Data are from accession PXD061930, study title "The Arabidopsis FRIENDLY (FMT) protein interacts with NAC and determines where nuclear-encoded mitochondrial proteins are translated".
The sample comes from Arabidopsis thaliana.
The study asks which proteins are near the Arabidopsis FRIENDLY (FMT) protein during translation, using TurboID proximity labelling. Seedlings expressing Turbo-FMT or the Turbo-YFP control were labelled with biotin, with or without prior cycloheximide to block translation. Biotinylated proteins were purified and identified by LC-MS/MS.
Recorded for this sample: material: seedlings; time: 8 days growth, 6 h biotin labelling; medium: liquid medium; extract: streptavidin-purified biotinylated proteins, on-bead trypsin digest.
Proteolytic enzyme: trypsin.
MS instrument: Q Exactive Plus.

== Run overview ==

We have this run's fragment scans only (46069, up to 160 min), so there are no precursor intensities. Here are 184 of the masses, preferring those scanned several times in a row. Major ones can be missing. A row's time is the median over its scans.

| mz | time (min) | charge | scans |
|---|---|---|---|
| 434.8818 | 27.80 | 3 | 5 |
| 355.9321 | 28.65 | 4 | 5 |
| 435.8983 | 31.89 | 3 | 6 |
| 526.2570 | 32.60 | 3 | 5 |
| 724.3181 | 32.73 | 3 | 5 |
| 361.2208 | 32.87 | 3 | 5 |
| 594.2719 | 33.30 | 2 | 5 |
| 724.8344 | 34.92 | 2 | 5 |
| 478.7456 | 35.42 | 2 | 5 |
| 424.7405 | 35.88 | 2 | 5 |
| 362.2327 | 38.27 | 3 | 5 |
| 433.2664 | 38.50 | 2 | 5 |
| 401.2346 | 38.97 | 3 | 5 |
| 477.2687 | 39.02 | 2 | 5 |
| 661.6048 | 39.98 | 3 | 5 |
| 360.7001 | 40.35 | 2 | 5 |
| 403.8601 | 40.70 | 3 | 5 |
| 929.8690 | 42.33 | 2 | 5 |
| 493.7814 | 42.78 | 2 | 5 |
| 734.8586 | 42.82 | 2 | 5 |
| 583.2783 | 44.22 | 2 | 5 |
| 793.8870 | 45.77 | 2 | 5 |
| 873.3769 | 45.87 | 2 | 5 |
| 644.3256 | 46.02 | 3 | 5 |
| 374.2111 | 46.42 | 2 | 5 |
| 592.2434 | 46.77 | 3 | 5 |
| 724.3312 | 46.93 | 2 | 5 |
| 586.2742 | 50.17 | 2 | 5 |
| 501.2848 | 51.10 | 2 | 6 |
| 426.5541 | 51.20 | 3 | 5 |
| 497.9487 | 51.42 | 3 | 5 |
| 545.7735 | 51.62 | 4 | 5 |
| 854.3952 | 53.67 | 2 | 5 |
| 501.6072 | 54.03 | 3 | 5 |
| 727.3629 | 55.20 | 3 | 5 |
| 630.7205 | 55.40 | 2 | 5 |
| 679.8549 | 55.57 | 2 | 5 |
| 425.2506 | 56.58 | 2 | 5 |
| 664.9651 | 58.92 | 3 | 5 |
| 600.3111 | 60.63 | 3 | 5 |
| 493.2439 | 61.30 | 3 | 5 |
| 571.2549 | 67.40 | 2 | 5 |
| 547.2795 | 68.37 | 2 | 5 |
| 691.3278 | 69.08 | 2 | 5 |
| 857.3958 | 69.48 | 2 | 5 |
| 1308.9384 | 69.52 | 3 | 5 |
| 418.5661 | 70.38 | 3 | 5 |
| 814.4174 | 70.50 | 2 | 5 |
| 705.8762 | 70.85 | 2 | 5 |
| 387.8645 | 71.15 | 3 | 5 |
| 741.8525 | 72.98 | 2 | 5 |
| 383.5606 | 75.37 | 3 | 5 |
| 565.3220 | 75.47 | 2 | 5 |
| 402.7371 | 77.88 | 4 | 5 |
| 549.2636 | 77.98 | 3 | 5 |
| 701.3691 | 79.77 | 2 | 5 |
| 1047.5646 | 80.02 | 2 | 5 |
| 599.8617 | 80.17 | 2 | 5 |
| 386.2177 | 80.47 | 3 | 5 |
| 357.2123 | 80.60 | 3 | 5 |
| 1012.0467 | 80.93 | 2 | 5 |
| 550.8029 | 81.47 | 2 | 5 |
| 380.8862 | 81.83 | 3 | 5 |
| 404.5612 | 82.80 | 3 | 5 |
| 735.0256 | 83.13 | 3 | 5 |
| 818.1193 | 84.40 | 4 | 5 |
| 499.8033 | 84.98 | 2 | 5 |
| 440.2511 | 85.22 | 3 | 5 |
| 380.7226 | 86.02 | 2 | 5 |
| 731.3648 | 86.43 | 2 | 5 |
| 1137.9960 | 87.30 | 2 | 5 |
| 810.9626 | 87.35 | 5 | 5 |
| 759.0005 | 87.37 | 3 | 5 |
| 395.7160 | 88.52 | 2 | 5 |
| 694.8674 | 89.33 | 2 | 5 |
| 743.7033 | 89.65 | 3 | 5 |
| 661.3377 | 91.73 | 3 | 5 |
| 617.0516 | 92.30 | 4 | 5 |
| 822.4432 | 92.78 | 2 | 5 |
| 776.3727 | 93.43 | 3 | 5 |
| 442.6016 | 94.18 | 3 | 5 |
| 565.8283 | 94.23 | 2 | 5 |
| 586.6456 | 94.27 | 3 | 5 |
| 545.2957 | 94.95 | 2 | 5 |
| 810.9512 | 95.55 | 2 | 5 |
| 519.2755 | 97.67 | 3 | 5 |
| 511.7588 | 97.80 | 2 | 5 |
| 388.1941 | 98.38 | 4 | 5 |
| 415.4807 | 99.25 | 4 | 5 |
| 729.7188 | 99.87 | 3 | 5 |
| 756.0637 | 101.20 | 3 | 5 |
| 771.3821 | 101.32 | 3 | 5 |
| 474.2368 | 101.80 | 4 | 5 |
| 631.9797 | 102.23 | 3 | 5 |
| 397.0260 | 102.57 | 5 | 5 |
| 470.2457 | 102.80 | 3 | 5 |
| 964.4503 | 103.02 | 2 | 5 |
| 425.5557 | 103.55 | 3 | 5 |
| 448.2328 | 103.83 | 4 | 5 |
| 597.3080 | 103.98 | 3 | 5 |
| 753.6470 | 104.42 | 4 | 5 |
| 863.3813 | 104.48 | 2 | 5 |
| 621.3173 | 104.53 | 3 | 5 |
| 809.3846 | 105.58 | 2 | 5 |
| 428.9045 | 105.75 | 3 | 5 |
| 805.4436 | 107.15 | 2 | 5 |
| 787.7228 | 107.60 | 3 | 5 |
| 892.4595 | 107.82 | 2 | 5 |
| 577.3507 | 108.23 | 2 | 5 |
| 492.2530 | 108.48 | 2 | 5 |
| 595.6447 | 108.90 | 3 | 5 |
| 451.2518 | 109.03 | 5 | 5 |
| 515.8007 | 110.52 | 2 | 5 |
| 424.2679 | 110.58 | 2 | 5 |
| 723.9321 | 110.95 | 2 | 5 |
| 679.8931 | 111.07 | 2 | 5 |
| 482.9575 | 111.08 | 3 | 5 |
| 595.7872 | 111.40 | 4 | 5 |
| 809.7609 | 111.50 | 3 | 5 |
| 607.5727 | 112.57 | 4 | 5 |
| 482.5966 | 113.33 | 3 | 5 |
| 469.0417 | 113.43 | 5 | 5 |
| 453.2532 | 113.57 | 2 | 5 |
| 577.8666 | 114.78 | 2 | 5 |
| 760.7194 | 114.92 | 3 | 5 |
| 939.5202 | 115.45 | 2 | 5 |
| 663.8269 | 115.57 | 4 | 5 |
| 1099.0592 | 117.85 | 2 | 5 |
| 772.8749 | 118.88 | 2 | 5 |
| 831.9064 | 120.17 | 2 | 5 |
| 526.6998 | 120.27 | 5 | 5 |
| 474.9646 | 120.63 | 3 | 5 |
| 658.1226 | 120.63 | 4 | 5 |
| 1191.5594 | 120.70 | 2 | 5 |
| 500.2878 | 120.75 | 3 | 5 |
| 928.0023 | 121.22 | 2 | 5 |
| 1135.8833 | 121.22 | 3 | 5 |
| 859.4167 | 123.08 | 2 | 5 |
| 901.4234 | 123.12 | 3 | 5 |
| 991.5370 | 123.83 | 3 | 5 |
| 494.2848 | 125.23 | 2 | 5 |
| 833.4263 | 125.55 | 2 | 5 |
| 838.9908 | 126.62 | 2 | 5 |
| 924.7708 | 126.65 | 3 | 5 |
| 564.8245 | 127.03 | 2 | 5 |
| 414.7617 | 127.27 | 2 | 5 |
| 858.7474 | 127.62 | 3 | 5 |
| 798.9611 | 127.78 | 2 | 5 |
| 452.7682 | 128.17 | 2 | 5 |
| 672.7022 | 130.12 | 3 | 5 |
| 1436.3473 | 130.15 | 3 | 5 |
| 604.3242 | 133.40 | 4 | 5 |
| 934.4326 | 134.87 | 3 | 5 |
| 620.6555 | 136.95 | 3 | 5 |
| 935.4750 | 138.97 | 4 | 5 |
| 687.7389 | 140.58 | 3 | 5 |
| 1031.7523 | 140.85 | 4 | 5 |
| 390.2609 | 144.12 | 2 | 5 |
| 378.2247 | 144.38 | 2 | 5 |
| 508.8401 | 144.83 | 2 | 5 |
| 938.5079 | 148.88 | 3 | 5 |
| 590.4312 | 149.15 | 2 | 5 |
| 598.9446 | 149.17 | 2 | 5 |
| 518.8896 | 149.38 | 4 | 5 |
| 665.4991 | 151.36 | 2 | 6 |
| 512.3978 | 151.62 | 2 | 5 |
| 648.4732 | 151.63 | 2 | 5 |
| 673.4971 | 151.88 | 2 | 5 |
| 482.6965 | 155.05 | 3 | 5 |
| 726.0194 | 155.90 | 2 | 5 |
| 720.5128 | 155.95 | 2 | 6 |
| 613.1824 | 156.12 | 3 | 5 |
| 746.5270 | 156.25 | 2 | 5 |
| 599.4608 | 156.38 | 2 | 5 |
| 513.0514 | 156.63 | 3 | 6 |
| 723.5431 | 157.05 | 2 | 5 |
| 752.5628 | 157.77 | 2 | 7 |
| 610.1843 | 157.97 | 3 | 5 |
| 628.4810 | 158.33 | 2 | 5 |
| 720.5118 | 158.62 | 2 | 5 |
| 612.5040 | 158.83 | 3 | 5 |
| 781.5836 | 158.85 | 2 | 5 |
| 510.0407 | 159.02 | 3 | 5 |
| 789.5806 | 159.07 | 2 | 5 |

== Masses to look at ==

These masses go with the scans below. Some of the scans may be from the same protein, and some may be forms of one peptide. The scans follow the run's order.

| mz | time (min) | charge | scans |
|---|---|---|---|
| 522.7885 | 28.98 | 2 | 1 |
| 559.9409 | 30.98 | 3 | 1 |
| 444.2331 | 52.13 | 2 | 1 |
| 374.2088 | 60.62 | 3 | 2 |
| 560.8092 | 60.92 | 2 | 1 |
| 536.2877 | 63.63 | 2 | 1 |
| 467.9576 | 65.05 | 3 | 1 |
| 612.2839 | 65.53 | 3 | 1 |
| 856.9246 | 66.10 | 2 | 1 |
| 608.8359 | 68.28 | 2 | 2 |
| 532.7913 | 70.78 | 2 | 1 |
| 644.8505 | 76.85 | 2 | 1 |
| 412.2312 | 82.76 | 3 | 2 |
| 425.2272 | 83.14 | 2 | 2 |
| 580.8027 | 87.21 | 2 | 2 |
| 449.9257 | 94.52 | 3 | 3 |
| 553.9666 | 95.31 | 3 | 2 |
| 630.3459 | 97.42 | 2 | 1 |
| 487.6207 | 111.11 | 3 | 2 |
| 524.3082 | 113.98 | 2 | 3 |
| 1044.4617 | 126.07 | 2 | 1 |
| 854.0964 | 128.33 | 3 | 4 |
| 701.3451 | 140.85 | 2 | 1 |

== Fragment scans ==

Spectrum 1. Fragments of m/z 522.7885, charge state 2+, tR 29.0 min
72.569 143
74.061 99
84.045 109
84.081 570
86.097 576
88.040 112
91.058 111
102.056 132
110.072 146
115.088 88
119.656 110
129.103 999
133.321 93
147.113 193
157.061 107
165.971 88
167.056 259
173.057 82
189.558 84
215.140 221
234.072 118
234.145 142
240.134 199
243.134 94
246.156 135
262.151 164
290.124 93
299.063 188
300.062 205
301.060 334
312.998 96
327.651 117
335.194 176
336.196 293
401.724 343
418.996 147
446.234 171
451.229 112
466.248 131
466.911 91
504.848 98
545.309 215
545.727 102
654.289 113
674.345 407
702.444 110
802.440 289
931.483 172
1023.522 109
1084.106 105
Rank 1: IEKEVAEAR
Est. probability: 0.99
Alternative assignments: n/a
From: Phospholipase-like protein (PEARLI 4) family protein (AXX17_At2g11980, A0A178VYY8)
Assignments: 84.045 is Imm-E-H2O, 84.081 is Imm-K-NH3, 86.097 is Imm-L/I, 102.056 is Imm-E, 215.140 is a2, 243.134 is b2, 246.156 is y2, 401.724 is y7^2, 446.234 is y4, 466.248 is y8^2, 545.309 is y5, 674.345 is y6, 802.440 is y7, 931.483 is y8

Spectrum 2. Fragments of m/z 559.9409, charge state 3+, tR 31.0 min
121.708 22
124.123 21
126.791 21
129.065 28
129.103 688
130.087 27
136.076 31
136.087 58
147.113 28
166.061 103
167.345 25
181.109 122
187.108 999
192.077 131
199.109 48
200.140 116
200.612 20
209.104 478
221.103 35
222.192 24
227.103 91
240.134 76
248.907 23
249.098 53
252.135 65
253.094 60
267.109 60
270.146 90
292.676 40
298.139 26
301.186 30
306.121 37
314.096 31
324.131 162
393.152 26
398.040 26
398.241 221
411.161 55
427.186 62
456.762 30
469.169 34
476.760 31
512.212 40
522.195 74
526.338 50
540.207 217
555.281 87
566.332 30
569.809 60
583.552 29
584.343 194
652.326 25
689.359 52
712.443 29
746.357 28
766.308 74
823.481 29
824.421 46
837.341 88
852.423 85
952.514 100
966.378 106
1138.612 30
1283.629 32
Rank 1: AHDSEPEAEKPTAKPA
Est. probability: 0.99
Alternative assignments: n/a
From: Eukaryotic translation initiation factor 5B (AT9943_LOCUS5686, A0A7G2E3E1)
Assignments: 181.109 is a2, 187.108 is y2, 199.109 is PT internal, 200.140 is AK internal, 209.104 is b2, 227.103 is EP internal, 252.135 is PTA-H2O internal, 253.094 is HD internal, 270.146 is PTA internal, 292.676 is y6^2, 298.139 is PEA internal, 301.186 is TAK internal, 306.121 is b3-H2O, 324.131 is b3, 393.152 is b4-H2O, 398.241 is KPTA internal, 411.161 is b4, 427.186 is EPEA internal, 456.762 is y9^2, 469.169 is HDSE internal, 512.212 is a5, 522.195 is b5-H2O, 540.207 is b5, 555.281 is PEAEK internal, 566.332 is y6-H2O, 569.809 is y11^2, 584.343 is y6, 712.443 is y7, 746.357 is b14^2, 766.308 is b7, 823.481 is y8-H2O, 837.341 is b8, 966.378 is b9, 1138.612 is y11

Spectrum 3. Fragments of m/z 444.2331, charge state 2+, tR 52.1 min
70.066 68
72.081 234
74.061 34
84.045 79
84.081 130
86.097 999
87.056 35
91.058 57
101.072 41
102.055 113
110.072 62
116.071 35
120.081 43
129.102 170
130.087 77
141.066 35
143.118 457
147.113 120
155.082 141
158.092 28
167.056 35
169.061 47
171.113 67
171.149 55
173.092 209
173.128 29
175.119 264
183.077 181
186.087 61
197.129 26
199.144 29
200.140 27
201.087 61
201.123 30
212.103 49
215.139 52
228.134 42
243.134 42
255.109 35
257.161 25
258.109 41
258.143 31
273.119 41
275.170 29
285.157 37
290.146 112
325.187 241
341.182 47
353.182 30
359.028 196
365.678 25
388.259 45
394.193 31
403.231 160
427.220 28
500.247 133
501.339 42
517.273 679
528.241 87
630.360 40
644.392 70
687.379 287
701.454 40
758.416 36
Rank 1: EAGINLDR
Est. probability: 0.99
Alternative assignments: n/a
From: Bifunctional ligase/repressor BirA (birA, P06709, Escherichia coli), a common contaminant
Assignments: 84.045 is Imm-E-H2O, 86.097 is Imm-L/I, 87.056 is Imm-N, 102.055 is a1, 143.118 is GI-CO internal, 158.092 is y1-NH3, 171.113 is GI internal, 173.092 is a2, 175.119 is y1, 183.077 is b2-H2O, 200.140 is IN-CO internal, 201.087 is b2, 228.134 is IN internal, 258.109 is b3, 273.119 is y2-NH3, 285.157 is GIN internal, 290.146 is y2, 353.182 is b4-H2O, 403.231 is y3, 500.247 is y4-NH3, 517.273 is y4, 630.360 is y5, 687.379 is y6, 758.416 is y7

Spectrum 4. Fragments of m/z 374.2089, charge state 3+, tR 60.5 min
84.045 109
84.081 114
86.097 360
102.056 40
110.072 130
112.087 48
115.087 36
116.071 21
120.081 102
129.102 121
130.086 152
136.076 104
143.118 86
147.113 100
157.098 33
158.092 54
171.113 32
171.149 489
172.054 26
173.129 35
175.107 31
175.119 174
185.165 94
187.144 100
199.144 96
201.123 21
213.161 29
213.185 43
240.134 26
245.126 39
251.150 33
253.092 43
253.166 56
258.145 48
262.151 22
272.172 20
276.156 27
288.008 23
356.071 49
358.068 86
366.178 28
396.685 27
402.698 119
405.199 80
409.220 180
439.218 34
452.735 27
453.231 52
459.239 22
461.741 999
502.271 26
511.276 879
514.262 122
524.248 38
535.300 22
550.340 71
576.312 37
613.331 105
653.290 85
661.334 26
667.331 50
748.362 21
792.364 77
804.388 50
Rank 1: VVIREDFSR
Est. probability: 0.99
Alternative assignments: n/a
From: Glutamate decarboxylase 2 (GAD2, Q42472) (or a close relative)
Assignments: 84.045 is Imm-E-H2O, 86.097 is Imm-L/I, 102.056 is Imm-E, 112.087 is Imm-R-NH3, 120.081 is Imm-F, 158.092 is y1-NH3, 171.149 is a2, 175.119 is y1, 185.165 is VI-CO internal, 199.144 is b2, 213.161 is VI internal, 245.126 is y2-NH3, 262.151 is y2, 396.685 is y6-NH3^2, 405.199 is y6^2, 409.220 is y3, 452.735 is y7-H2O^2, 453.231 is y7-NH3^2, 461.741 is y7^2, 502.271 is y8-H2O^2, 511.276 is y8^2, 514.262 is IRED internal, 524.248 is y4, 653.290 is y5, 792.364 is y6-NH3

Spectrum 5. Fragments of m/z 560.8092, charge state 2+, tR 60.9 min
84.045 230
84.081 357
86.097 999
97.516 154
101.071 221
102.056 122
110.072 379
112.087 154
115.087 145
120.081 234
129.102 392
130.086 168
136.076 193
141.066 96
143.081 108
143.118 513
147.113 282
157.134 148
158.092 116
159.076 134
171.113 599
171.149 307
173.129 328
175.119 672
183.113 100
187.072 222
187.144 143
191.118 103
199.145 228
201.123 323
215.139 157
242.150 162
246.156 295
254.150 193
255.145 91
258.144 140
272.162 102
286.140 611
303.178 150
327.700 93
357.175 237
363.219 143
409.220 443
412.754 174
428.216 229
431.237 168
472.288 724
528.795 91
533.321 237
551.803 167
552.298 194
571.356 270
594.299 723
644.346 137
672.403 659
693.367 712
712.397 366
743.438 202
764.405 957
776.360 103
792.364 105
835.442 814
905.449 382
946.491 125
The same neutral mass as scan 4, at another charge and at about the same time. Shared peaks include that scan's b2, y1 and y3.
Rank 1: VVIREDFSR
Est. probability: 0.90
Alternative assignments: n/a
From: Glutamate decarboxylase 2 (GAD2, Q42472) (or a close relative)
Assignments: 84.045 is Imm-E-H2O, 86.097 is Imm-L/I, 102.056 is Imm-E, 112.087 is Imm-R-NH3, 120.081 is Imm-F, 158.092 is y1-NH3, 171.149 is a2, 175.119 is y1, 199.145 is b2, 409.220 is y3, 551.803 is p-H2O^2, 552.298 is p-NH3^2, 712.397 is b6, 792.364 is y6-NH3, 905.449 is y7-NH3, 946.491 is b8

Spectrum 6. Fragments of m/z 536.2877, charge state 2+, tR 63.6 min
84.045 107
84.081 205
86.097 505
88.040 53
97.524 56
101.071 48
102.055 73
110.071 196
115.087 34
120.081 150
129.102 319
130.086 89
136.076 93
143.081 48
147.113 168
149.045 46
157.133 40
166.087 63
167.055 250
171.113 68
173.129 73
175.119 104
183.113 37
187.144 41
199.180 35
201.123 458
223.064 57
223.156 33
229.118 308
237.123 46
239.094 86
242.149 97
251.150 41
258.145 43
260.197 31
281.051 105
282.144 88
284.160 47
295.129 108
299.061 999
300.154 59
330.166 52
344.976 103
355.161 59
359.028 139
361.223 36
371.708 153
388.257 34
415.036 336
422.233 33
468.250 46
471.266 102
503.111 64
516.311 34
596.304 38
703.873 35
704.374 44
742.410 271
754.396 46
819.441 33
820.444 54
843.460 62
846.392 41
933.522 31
Rank 1: DLTPEQLQK
Est. probability: 0.99
Alternative assignments: n/a
From: RING finger protein (At5g49710, Q0WP38)
Assignments: 84.045 is Imm-E-H2O, 84.081 is Imm-K-NH3, 86.097 is Imm-L/I, 88.040 is a1, 101.071 is Imm-Q, 102.055 is Imm-E, 129.102 is y1-H2O, 130.086 is y1-NH3, 147.113 is y1, 201.123 is a2, 229.118 is b2, 258.145 is y2-NH3, 330.166 is b3, 355.161 is PEQ internal, 371.708 is y6^2, 388.257 is y3, 422.233 is y7^2, 516.311 is y4, 596.304 is PEQLQ internal, 742.410 is y6, 843.460 is y7

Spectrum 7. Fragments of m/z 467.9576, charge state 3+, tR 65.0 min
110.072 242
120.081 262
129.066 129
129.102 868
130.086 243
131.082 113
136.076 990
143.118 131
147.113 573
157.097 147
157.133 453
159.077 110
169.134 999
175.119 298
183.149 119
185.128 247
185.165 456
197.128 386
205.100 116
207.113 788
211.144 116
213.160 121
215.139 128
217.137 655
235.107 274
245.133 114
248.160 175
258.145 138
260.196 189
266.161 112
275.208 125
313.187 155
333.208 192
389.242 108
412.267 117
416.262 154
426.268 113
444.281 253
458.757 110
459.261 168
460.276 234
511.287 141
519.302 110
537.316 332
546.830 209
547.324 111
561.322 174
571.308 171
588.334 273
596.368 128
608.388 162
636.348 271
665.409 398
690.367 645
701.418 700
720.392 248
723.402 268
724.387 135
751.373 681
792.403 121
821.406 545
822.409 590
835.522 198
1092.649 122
Rank 1: IPVSGIGIGPVHKK
Est. probability: 0.99
Alternative assignments: n/a
From: Eukaryotic translation initiation factor 5B (AT9943_LOCUS5686, A0A7G2E3E1)
Assignments: 110.072 is Imm-H, 129.102 is y1-H2O, 130.086 is y1-NH3, 147.113 is y1, 183.149 is a2, 211.144 is b2, 275.208 is y2, 333.208 is y6^2, 412.267 is y3, 546.830 is y11^2, 596.368 is y12^2, 608.388 is y5, 665.409 is y6, 835.522 is y8, 1092.649 is y11

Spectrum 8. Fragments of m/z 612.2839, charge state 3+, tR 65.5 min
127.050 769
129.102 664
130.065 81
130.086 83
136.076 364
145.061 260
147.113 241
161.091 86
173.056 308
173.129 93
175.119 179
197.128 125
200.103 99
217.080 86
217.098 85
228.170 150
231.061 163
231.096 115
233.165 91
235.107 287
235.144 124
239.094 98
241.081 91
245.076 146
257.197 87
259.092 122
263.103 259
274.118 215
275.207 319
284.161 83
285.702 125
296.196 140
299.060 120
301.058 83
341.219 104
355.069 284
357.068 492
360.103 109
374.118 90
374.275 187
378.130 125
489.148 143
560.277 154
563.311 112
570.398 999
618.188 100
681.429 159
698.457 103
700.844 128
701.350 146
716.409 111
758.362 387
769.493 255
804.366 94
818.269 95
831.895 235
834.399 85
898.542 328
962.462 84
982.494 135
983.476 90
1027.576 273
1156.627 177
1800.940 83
Rank 1: GDFDDEEEEAQPVVKK
Est. probability: 0.99
Alternative assignments: n/a
From: Eukaryotic translation initiation factor 5B (AT9943_LOCUS5686, A0A7G2E3E1)
Assignments: 129.102 is y1-H2O, 130.086 is y1-NH3, 145.061 is a2, 147.113 is y1, 173.056 is b2, 257.197 is y2-H2O, 275.207 is y2, 285.702 is y5^2, 296.196 is PVV internal, 341.219 is y6-NH3^2, 360.103 is DDE internal, 374.118 is DEE internal, 374.275 is y3, 378.130 is DFD internal, 489.148 is DDEE internal, 570.398 is y5, 681.429 is y6-NH3, 698.457 is y6, 700.844 is y12^2, 701.350 is y12^2+i, 758.362 is y13^2, 769.493 is y7, 831.895 is y14^2, 898.542 is y8, 1027.576 is y9, 1156.627 is y10

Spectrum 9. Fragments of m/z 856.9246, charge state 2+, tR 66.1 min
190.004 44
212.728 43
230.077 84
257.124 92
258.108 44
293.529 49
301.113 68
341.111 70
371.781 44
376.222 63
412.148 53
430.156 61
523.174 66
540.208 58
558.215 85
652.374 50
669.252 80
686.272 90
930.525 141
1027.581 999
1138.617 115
Rank 1: GGDAEQQPPASSLVGATK
Est. probability: 0.90
Alternative assignments: n/a
From: Eukaryotic translation initiation factor 5B (AT9943_LOCUS5686, A0A7G2E3E1)
Assignments: 230.077 is b3, 257.124 is QQ internal, 258.108 is EQ internal, 301.113 is b4, 376.222 is y4, 412.148 is b5-H2O, 430.156 is b5, 540.208 is b6-H2O, 558.215 is b6, 669.252 is b7-NH3, 686.272 is b7, 930.525 is y10, 1027.581 is y11, 1138.617 is y12-NH3

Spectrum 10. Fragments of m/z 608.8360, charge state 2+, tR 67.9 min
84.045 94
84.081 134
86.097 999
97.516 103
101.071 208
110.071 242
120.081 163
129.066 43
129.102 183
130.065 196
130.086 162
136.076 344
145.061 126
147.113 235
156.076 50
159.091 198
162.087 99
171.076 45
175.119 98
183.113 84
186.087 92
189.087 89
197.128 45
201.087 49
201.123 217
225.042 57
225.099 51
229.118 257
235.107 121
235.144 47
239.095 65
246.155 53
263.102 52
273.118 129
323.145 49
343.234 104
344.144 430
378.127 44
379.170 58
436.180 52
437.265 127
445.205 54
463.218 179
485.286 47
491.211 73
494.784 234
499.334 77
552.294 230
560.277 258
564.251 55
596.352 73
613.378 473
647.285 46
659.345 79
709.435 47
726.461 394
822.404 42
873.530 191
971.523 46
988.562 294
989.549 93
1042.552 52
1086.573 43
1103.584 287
Rank 1: LDN(deam)FINRPVK
Est. probability: 0.99
Alternative assignments: n/a
From: Bifunctional ligase/repressor BirA (birA, P06709, Escherichia coli), a common contaminant
Assignments: 84.081 is Imm-K-NH3, 86.097 is Imm-L/I, 120.081 is Imm-F, 129.102 is y1-H2O, 130.086 is y1-NH3, 147.113 is y1, 197.128 is PV internal, 201.123 is a2, 229.118 is b2, 235.107 is N(deam)F-CO internal, 263.102 is N(deam)F internal, 343.234 is y3, 344.144 is b3, 378.127 is DN(deam)F internal, 437.265 is y7^2, 463.218 is a4, 491.211 is b4, 494.784 is y8^2, 499.334 is y4, 552.294 is y9^2, 596.352 is y5-NH3, 613.378 is y5, 709.435 is y6-NH3, 726.461 is y6, 873.530 is y7, 971.523 is y8-NH3, 988.562 is y8, 1103.584 is y9

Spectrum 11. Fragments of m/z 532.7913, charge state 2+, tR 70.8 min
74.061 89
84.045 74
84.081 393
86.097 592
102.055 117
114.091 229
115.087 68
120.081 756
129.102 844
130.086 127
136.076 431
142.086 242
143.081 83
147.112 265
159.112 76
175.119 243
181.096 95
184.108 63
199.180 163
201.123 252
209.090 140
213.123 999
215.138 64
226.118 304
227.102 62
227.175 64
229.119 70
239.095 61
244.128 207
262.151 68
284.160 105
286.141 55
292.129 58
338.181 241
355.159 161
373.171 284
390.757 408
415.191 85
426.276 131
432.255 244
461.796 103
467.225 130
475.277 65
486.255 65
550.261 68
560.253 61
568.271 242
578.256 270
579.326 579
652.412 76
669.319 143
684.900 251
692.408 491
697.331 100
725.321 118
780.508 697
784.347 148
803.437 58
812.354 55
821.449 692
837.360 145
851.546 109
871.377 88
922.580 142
Rank 1: DKEIFGISR
Est. probability: 0.99
Alternative assignments: n/a
From: Bifunctional ligase/repressor BirA (birA, P06709, Escherichia coli), a common contaminant
Assignments: 84.045 is Imm-E-H2O, 84.081 is Imm-K-NH3, 86.097 is Imm-L/I, 102.055 is Imm-E, 120.081 is Imm-F, 175.119 is y1, 226.118 is b2-H2O, 227.102 is b2-NH3, 244.128 is b2, 262.151 is y2, 355.159 is b3-H2O, 373.171 is b3, 432.255 is y4, 475.277 is y8^2, 486.255 is b4, 579.326 is y5, 692.408 is y6, 803.437 is b7, 821.449 is y7

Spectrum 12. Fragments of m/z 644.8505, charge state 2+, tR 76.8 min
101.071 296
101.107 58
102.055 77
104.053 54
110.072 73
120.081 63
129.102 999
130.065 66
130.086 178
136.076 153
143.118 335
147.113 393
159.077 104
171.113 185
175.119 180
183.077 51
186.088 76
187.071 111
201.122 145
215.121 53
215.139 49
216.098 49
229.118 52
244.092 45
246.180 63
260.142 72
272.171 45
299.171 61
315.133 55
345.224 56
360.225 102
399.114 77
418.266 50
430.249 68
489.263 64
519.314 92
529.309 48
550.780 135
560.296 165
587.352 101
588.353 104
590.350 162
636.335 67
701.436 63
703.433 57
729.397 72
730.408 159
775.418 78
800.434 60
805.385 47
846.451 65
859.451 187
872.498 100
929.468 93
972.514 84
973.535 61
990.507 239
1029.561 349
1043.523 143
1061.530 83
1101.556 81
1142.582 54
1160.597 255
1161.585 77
Rank 1: KMGIEGIAENVK
Est. probability: 0.99
Alternative assignments: n/a
From: Glutamate decarboxylase 2 (GAD2, Q42472)
Assignments: 101.107 is a1, 102.055 is Imm-E, 104.053 is Imm-M, 129.102 is y1-H2O, 130.086 is y1-NH3, 147.113 is y1, 246.180 is y2, 260.142 is b2, 360.225 is y3, 430.249 is b4, 489.263 is y4, 560.296 is y5, 636.335 is p-NH3^2, 729.397 is b7, 730.408 is y7, 800.434 is b8, 859.451 is y8, 929.468 is b9, 1029.561 is y10, 1043.523 is b10, 1142.582 is b11, 1160.597 is y11

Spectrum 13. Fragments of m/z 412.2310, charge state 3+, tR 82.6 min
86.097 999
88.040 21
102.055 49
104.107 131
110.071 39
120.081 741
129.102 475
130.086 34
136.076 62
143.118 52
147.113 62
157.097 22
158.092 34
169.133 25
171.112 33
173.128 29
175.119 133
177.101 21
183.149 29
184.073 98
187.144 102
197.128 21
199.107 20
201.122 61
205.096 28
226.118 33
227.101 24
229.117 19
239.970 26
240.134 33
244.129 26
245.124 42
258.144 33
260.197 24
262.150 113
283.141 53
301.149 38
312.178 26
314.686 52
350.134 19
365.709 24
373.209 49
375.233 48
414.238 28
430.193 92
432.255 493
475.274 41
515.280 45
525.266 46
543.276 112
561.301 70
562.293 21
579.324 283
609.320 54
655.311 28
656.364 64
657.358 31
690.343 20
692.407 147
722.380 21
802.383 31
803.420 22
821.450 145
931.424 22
Relative to scan 11, this peptide measures about 170.10 Da heavier. Shared peaks include scan 11's y1, y2, y4, y5, y6, y7 and y8^2. Moved by the same mass: that scan's b2 to 414.238 (b4 here), b3 to 543.276 (b5 here), b4 to 656.364 (b6 here).
Rank 1: IGDKEIFGISR
Est. probability: 0.99
Alternative assignments: n/a
From: Bifunctional ligase/repressor BirA (birA, P06709, Escherichia coli), a common contaminant
Assignments: 86.097 is Imm-L/I, 88.040 is Imm-D, 102.055 is Imm-E, 120.081 is Imm-F, 143.118 is a2, 158.092 is y1-NH3, 171.112 is b2, 173.128 is IS-CO internal, 175.119 is y1, 177.101 is FG-CO internal, 199.107 is b4-NH3^2, 201.122 is IS internal, 205.096 is FG internal, 244.129 is DK internal, 245.124 is y2-NH3, 258.144 is a3, 262.150 is y2, 301.149 is GDK internal, 375.233 is y3, 414.238 is b4, 430.193 is GDKE internal, 432.255 is y4, 475.274 is y8^2, 515.280 is a5, 525.266 is b5-H2O, 543.276 is b5, 561.301 is y10^2, 562.293 is y5-NH3, 579.324 is y5, 656.364 is b6, 692.407 is y6, 821.450 is y7

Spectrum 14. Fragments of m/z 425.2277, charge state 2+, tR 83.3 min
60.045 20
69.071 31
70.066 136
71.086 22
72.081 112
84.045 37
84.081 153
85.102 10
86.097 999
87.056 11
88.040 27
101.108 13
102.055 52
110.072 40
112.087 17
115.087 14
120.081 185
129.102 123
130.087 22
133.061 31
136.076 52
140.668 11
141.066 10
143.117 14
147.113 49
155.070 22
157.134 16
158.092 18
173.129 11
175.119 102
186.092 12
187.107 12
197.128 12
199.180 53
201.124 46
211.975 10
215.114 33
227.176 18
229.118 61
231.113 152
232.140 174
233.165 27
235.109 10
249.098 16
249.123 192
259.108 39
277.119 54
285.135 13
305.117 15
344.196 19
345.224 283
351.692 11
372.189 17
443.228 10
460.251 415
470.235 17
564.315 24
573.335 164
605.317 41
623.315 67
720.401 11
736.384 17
Rank 1: EFIDIGR
Est. probability: 0.99
Alternative assignments: n/a
From: Eukaryotic translation initiation factor 5B (AT9943_LOCUS5686, A0A7G2E3E1)
Assignments: 84.045 is Imm-E-H2O, 86.097 is Imm-L/I, 88.040 is Imm-D, 102.055 is a1, 112.087 is Imm-R-NH3, 120.081 is Imm-F, 158.092 is y1-NH3, 175.119 is y1, 201.124 is ID-CO internal, 215.114 is y2-NH3, 229.118 is ID internal, 232.140 is y2, 249.123 is a2, 259.108 is b2-H2O, 277.119 is b2, 345.224 is y3, 372.189 is b3-H2O, 443.228 is y4-NH3, 460.251 is y4, 573.335 is y5, 720.401 is y6

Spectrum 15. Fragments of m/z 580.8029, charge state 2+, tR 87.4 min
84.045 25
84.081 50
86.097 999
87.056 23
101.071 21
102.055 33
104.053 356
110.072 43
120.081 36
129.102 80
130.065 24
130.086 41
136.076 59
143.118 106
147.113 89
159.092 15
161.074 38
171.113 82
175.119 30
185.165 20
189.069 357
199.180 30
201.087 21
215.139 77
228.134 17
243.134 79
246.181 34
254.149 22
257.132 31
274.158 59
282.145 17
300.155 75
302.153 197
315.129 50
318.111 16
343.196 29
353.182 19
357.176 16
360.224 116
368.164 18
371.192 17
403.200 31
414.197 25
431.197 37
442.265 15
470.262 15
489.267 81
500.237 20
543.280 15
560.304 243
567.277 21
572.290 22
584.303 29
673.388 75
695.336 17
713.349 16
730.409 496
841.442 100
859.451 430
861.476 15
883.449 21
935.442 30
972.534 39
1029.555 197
Against scan 12, the neutral mass is about 128.10 Da lighter. The peaks in common include scan 12's y1, y2, y3, y4, y5, y7, y8 and y10. Shifted by that mass: that scan's b4 to 302.153 (b3 here).
Rank 1: MGIEGIAENVK
Est. probability: 0.99
Alternative assignments: n/a
From: Glutamate decarboxylase 2 (GAD2, Q42472)
Assignments: 84.045 is Imm-E-H2O, 84.081 is Imm-K-NH3, 86.097 is Imm-L/I, 87.056 is Imm-N, 102.055 is Imm-E, 104.053 is Imm-M, 129.102 is y1-H2O, 130.086 is y1-NH3, 143.118 is GI-CO internal, 147.113 is y1, 161.074 is a2, 171.113 is GI internal, 189.069 is b2, 201.087 is AE internal, 215.139 is IE-CO internal, 243.134 is IE internal, 246.181 is y2, 274.158 is a3, 282.145 is GIE-H2O internal, 300.155 is GIE internal, 302.153 is b3, 315.129 is AEN internal, 343.196 is y3-NH3, 357.176 is GIEG internal, 360.224 is y3, 371.192 is EGIA internal, 403.200 is a4, 414.197 is AENV internal, 431.197 is b4, 489.267 is y4, 543.280 is y5-NH3, 560.304 is y5, 572.290 is p-NH3^2, 673.388 is y6, 730.409 is y7, 841.442 is y8-H2O, 859.451 is y8, 972.534 is y9, 1029.555 is y10

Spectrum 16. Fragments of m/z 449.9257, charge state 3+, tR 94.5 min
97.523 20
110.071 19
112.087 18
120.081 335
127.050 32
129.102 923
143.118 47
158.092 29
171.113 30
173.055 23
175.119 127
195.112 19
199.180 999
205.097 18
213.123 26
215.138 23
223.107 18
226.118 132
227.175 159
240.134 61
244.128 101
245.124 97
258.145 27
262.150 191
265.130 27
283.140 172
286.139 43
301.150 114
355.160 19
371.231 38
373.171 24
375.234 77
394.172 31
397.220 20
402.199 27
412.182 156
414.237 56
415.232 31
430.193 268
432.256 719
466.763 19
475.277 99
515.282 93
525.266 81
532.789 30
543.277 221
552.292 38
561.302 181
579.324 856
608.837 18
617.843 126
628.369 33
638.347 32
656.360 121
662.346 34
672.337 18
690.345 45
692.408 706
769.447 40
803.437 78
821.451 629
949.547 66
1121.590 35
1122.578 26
Against scan 13, the neutral mass is about 113.08 Da heavier. Shared peaks include scan 13's y2, y3, y4, y5, y6, y7, y8^2 and y10^2. Shifted by that mass: that scan's b5 to 656.360 (b6 here), b6 to 769.447 (b7 here).
Rank 1: IIGDKEIFGISR
Est. probability: 0.99
Alternative assignments: n/a
From: Bifunctional ligase/repressor BirA (birA, P06709, Escherichia coli), a common contaminant
Assignments: 112.087 is Imm-R-NH3, 120.081 is Imm-F, 143.118 is IG-CO internal, 158.092 is y1-NH3, 171.113 is IG internal, 173.055 is GD internal, 175.119 is y1, 199.180 is a2, 205.097 is FG internal, 227.175 is b2, 240.134 is KE-H2O internal, 244.128 is DK internal, 245.124 is y2-NH3, 258.145 is KE internal, 262.150 is y2, 286.139 is IGD internal, 301.150 is GDK internal, 355.160 is DKE-H2O internal, 371.231 is KEI internal, 373.171 is DKE internal, 375.234 is y3, 414.237 is IGDK internal, 415.232 is y4-NH3, 430.193 is GDKE internal, 432.256 is y4, 466.763 is y8-NH3^2, 475.277 is y8^2, 532.789 is y9^2, 552.292 is y10-H2O^2, 561.302 is y10^2, 579.324 is y5, 608.837 is y11-H2O^2, 617.843 is y11^2, 628.369 is a6, 638.347 is b6-H2O, 656.360 is b6, 692.408 is y6, 769.447 is b7, 803.437 is y7-H2O, 821.451 is y7, 949.547 is y8, 1121.590 is y10

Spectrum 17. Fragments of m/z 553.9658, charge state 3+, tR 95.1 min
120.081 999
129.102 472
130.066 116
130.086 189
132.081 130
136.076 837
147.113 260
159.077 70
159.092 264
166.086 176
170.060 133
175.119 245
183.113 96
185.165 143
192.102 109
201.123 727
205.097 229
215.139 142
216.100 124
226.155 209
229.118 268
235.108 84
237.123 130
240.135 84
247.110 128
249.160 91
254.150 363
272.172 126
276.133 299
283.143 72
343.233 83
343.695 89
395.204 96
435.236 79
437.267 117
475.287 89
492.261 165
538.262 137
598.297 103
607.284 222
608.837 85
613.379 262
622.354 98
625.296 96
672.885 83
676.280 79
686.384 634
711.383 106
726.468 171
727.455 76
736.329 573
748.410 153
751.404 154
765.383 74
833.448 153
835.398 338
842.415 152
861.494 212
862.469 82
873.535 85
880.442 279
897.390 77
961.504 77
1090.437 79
Compared with scan 10, this peptide measures about 443.22 Da heavier. Recurring here: that scan's y1, y3, y5, y6, y7 and y7^2.
Rank 1: WEKLDN(deam)FINRPVK
Est. probability: 0.90
Alternative assignments: n/a
From: Bifunctional ligase/repressor BirA (birA, P06709, Escherichia coli), a common contaminant
Assignments: 120.081 is Imm-F, 129.102 is y1-H2O, 130.086 is y1-NH3, 147.113 is y1, 159.092 is Imm-W, 343.233 is y3, 437.267 is y7^2, 608.837 is y10^2, 613.379 is y5, 672.885 is y11^2, 726.468 is y6, 873.535 is y7

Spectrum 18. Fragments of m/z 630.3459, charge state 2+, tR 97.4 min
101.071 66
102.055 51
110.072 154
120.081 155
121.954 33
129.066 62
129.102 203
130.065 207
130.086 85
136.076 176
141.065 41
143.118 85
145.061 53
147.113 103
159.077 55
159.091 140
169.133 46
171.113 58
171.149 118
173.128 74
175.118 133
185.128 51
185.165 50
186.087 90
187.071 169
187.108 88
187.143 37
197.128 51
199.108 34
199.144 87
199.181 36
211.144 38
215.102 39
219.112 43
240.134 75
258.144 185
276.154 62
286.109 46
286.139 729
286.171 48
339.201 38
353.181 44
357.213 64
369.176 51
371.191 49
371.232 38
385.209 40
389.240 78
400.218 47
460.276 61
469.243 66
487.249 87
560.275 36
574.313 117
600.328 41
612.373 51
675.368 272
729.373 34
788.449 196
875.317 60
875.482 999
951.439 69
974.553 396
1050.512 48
Rank 1: ADVVSITNALEK
Est. probability: 0.99
Alternative assignments: n/a
From: Alpha-soluble NSF attachment protein 2 (ASNAP2, Q9SPE6) (or a close relative)
Assignments: 102.055 is Imm-E, 129.102 is y1-H2O, 130.086 is y1-NH3, 147.113 is y1, 159.077 is a2, 171.149 is VV-CO internal, 185.128 is AL internal, 186.087 is NA internal, 187.071 is b2, 187.108 is VS internal, 199.144 is VV internal, 215.102 is DV internal, 258.144 is a3, 276.154 is y2, 286.139 is b3, 357.213 is a4, 371.232 is y3-H2O, 385.209 is b4, 389.240 is y3, 400.218 is ITNA internal, 460.276 is y4, 574.313 is y5, 675.368 is y6, 788.449 is y7, 875.482 is y8, 974.553 is y9

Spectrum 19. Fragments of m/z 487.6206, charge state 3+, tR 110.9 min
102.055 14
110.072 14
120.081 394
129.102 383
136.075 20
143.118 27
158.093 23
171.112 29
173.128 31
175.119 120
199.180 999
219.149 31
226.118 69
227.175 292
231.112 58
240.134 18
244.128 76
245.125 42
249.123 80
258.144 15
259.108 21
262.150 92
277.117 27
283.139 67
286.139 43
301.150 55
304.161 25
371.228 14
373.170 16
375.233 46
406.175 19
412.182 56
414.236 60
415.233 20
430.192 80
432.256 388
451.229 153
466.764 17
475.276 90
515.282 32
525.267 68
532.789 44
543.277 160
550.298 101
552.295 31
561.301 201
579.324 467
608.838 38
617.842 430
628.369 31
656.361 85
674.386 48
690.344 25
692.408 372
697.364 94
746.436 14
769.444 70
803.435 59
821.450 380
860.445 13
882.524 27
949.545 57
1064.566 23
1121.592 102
Against scan 16, this peptide measures about 113.08 Da heavier. Shared peaks include scan 16's y6, y7, y8, y8^2, y9^2, y10, y10^2 and y11^2. Moved by the same mass: that scan's b6 to 769.444 (b7 here), b7 to 882.524 (b8 here).
Rank 1: LIIGDKEIFGISR
Est. probability: 0.99
Alternative assignments: n/a
From: Bifunctional ligase/repressor BirA (birA, P06709, Escherichia coli), a common contaminant
Assignments: 102.055 is Imm-E, 120.081 is Imm-F, 143.118 is IG-CO internal, 158.093 is y1-NH3, 171.112 is IG internal, 175.119 is y1, 199.180 is a2, 227.175 is b2, 240.134 is KE-H2O internal, 244.128 is DK internal, 245.125 is y2-NH3, 258.144 is KE internal, 262.150 is y2, 286.139 is IGD internal, 301.150 is GDK internal, 371.228 is KEI internal, 373.170 is DKE internal, 375.233 is y3, 414.236 is IGDK internal, 415.233 is y4-NH3, 430.192 is GDKE internal, 432.256 is y4, 466.764 is y8-NH3^2, 475.276 is y8^2, 532.789 is y9^2, 552.295 is y10-H2O^2, 561.301 is y10^2, 579.324 is y5, 608.838 is y11-H2O^2, 617.842 is y11^2, 674.386 is y12^2, 692.408 is y6, 769.444 is b7, 803.435 is y7-H2O, 821.450 is y7, 882.524 is b8, 949.545 is y8, 1064.566 is y9, 1121.592 is y10

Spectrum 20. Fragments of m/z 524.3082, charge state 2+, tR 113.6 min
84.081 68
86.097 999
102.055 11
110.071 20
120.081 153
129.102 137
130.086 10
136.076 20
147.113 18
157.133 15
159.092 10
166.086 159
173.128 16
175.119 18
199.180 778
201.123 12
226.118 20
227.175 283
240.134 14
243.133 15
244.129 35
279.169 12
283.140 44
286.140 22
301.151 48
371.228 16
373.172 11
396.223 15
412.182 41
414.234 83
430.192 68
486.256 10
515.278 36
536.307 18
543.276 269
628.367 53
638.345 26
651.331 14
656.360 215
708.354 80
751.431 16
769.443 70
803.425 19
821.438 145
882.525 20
Against scan 19, the neutral mass is about 413.24 Da lighter. The peaks in common include scan 19's b2, b7 and b8. Moved by the same mass: scan 19's y5 to 166.086 (y1 here), y6 to 279.169 (y2 here), y8 to 536.307 (y4 here), y9 to 651.331 (y5 here), y10 to 708.354 (y6 here).
Rank 1: LIIGDKEIF
Est. probability: 0.99
Alternative assignments: n/a
From: Bifunctional ligase/repressor BirA (birA, P06709, Escherichia coli), a common contaminant
Assignments: 84.081 is Imm-K-NH3, 86.097 is Imm-L/I, 102.055 is Imm-E, 120.081 is Imm-F, 166.086 is y1, 199.180 is a2, 227.175 is b2, 243.133 is EI internal, 244.129 is DK internal, 279.169 is y2, 286.140 is IGD internal, 301.151 is GDK internal, 371.228 is KEI internal, 373.172 is DKE internal, 414.234 is IGDK internal, 430.192 is GDKE internal, 486.256 is DKEI internal, 536.307 is y4, 651.331 is y5, 708.354 is y6, 751.431 is b7-H2O, 769.443 is b7, 803.425 is y7-H2O, 821.438 is y7, 882.525 is b8

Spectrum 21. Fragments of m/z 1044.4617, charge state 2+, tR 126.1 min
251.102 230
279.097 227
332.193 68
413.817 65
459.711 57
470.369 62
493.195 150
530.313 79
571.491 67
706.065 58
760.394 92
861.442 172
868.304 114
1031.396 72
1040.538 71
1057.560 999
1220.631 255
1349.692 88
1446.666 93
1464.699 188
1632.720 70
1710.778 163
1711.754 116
Rank 1: N(deam)YVDMDEYPVTTELQNR
Est. probability: 0.95
Alternative assignments: n/a
From: Glutamate decarboxylase 2 (GAD2, Q42472) (or a close relative)
Assignments: 251.102 is a2, 279.097 is b2, 493.195 is b4, 530.313 is y4, 760.394 is y6, 861.442 is y7, 868.304 is b7, 1040.538 is y9-NH3, 1057.560 is y9, 1220.631 is y10, 1349.692 is y11, 1446.666 is y12-H2O, 1464.699 is y12, 1710.778 is y14

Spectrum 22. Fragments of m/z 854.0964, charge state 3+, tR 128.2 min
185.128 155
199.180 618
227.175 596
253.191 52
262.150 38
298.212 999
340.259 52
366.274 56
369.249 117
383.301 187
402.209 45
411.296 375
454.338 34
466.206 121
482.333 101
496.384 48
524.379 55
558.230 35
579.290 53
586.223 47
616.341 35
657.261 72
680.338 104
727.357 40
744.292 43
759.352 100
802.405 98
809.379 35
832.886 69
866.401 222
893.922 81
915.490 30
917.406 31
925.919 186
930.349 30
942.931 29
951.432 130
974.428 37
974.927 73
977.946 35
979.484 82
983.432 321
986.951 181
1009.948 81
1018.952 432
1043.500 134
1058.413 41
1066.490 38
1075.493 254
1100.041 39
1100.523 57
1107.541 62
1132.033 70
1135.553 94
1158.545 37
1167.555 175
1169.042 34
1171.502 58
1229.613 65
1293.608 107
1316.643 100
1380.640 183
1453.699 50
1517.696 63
Rank 1: LIALLAN(deam)GEFHSGEQLGETLGM(ox)SR
Est. probability: 0.99
Alternative assignments: n/a
From: Bifunctional ligase/repressor BirA (birA, P06709, Escherichia coli), a common contaminant
Assignments: 185.128 is IA internal, 199.180 is a2, 227.175 is b2, 262.150 is y2, 298.212 is b3, 369.249 is ALLA internal, 383.301 is a4, 402.209 is y4-CH4SO, 411.296 is b4, 466.206 is y4, 496.384 is a5, 524.379 is b5, 579.290 is y5, 616.341 is y6-CH4SO, 680.338 is y6, 727.357 is y14-CH4SO^2, 759.352 is y14^2, 802.405 is y8-CH4SO, 809.379 is y7, 832.886 is y15^2, 866.401 is y8, 893.922 is y17-CH4SO^2, 915.490 is y9-CH4SO, 917.406 is y17-NH3^2, 925.919 is y17^2, 951.432 is y18-CH4SO^2, 974.428 is y18-H2O^2, 974.927 is y18-NH3^2, 979.484 is y9, 983.432 is y18^2, 986.951 is y19-CH4SO^2, 1009.948 is y19-H2O^2, 1018.952 is y19^2, 1066.490 is y20-H2O^2, 1075.493 is y20^2, 1100.041 is y21-CH4SO^2, 1107.541 is y10, 1132.033 is y21^2, 1135.553 is y22-CH4SO^2, 1158.545 is y22-H2O^2, 1167.555 is y22^2, 1229.613 is y12-CH4SO, 1293.608 is y12, 1316.643 is y13-CH4SO, 1380.640 is y13, 1453.699 is y14-CH4SO, 1517.696 is y14

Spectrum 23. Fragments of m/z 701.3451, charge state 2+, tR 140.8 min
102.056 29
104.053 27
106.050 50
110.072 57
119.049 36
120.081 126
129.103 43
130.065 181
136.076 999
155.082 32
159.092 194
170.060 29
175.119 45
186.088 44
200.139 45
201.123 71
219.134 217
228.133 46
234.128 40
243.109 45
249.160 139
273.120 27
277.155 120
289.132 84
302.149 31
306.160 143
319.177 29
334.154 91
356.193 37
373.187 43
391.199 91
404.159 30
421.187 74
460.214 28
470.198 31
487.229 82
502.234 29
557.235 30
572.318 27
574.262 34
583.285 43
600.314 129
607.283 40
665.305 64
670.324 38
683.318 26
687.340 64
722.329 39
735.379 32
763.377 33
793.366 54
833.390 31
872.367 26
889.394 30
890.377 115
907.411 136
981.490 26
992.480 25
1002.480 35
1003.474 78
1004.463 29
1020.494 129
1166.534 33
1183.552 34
Rank 1: WFSPFGANLYLS
Est. probability: 0.99
Alternative assignments: n/a
From: Bifunctional ligase/repressor BirA (birA, P06709, Escherichia coli), a common contaminant
Assignments: 106.050 is y1, 120.081 is Imm-F, 136.076 is Imm-Y, 159.092 is Imm-W, 186.088 is AN internal, 200.139 is NL-CO internal, 201.123 is y2-H2O, 219.134 is y2, 228.133 is NL internal, 243.109 is GAN internal, 249.160 is LY-CO internal, 277.155 is LY internal, 302.149 is PFG internal, 306.160 is a2, 334.154 is b2, 356.193 is GANL internal, 373.187 is PFGA internal, 391.199 is NLY internal, 421.187 is b3, 487.229 is PFGAN internal, 600.314 is PFGANL internal, 665.305 is b5, 722.329 is b6, 793.366 is b7, 889.394 is b8-H2O, 890.377 is b8-NH3, 907.411 is b8, 1002.480 is b9-H2O, 1003.474 is b9-NH3, 1020.494 is b9, 1166.534 is b10-NH3, 1183.552 is b10

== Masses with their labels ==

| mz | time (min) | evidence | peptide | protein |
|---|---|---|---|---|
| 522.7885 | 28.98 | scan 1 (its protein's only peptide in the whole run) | IEKEVAEAR | Phospholipase-like protein (PEARLI 4) family protein (A0A178VYY8) (rests on one peptide) |
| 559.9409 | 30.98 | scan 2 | AHDSEPEAEKPTAKPA | Eukaryotic translation initiation factor 5B (A0A7G2E3E1) |
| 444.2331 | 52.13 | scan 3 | EAGINLDR | birA of Escherichia coli, a contaminant |
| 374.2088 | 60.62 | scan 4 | VVIREDFSR | GAD2 (or a close relative) |
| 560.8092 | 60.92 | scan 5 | VVIREDFSR | GAD2 (or a close relative) |
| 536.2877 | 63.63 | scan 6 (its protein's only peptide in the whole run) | DLTPEQLQK | RING finger protein (Q0WP38) (rests on one peptide) |
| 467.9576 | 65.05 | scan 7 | IPVSGIGIGPVHKK | Eukaryotic translation initiation factor 5B (A0A7G2E3E1) |
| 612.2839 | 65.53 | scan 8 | GDFDDEEEEAQPVVKK | Eukaryotic translation initiation factor 5B (A0A7G2E3E1) |
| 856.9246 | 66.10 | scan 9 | GGDAEQQPPASSLVGATK | Eukaryotic translation initiation factor 5B (A0A7G2E3E1) |
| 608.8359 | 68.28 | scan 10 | LDN(deam)FINRPVK | birA of Escherichia coli, a contaminant |
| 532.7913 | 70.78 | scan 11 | DKEIFGISR | birA of Escherichia coli, a contaminant |
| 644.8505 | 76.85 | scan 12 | KMGIEGIAENVK | GAD2 |
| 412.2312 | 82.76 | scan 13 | IGDKEIFGISR | birA of Escherichia coli, a contaminant |
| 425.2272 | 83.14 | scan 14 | EFIDIGR | Eukaryotic translation initiation factor 5B (A0A7G2E3E1) |
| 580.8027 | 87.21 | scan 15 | MGIEGIAENVK | GAD2 |
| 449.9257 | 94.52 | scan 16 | IIGDKEIFGISR | birA of Escherichia coli, a contaminant |
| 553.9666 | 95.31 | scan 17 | WEKLDN(deam)FINRPVK | birA of Escherichia coli, a contaminant |
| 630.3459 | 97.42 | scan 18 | ADVVSITNALEK | ASNAP2 (or a close relative) |
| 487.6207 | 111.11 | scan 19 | LIIGDKEIFGISR | birA of Escherichia coli, a contaminant |
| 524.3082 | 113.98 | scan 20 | LIIGDKEIF | birA of Escherichia coli, a contaminant |
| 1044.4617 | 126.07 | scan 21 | N(deam)YVDMDEYPVTTELQNR | GAD2 (or a close relative) |
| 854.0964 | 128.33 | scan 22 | LIALLAN(deam)GEFHSGEQLGETLGM(ox)SR | birA of Escherichia coli, a contaminant |
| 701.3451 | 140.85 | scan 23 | WFSPFGANLYLS | birA of Escherichia coli, a contaminant |

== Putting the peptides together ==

- Scans 2, 7, 8, 9 and 14: 5 peptides of Eukaryotic translation initiation factor 5B (AT9943_LOCUS5686, A0A7G2E3E1). These scans cover residues 10-27, 614-629, 638-653, 1077-1090 and 1205-1211 of its 1311 residues.
- Scans 3, 10, 11, 13, 16, 17, 19, 20, 22 and 23: 10 peptides of Bifunctional ligase/repressor BirA (birA, P06709, Escherichia coli), a common contaminant. These scans cover residues 10-33, 123-134, 228-235 and 265-290 of its 321 residues.
- Scans 4, 5, 12, 15 and 21: 4 peptides of Glutamate decarboxylase 2 (GAD2, Q42472). These scans cover residues 82-98, 418-426 and 453-464 of its 494 residues. 2 of the peptides could also come from a close relative.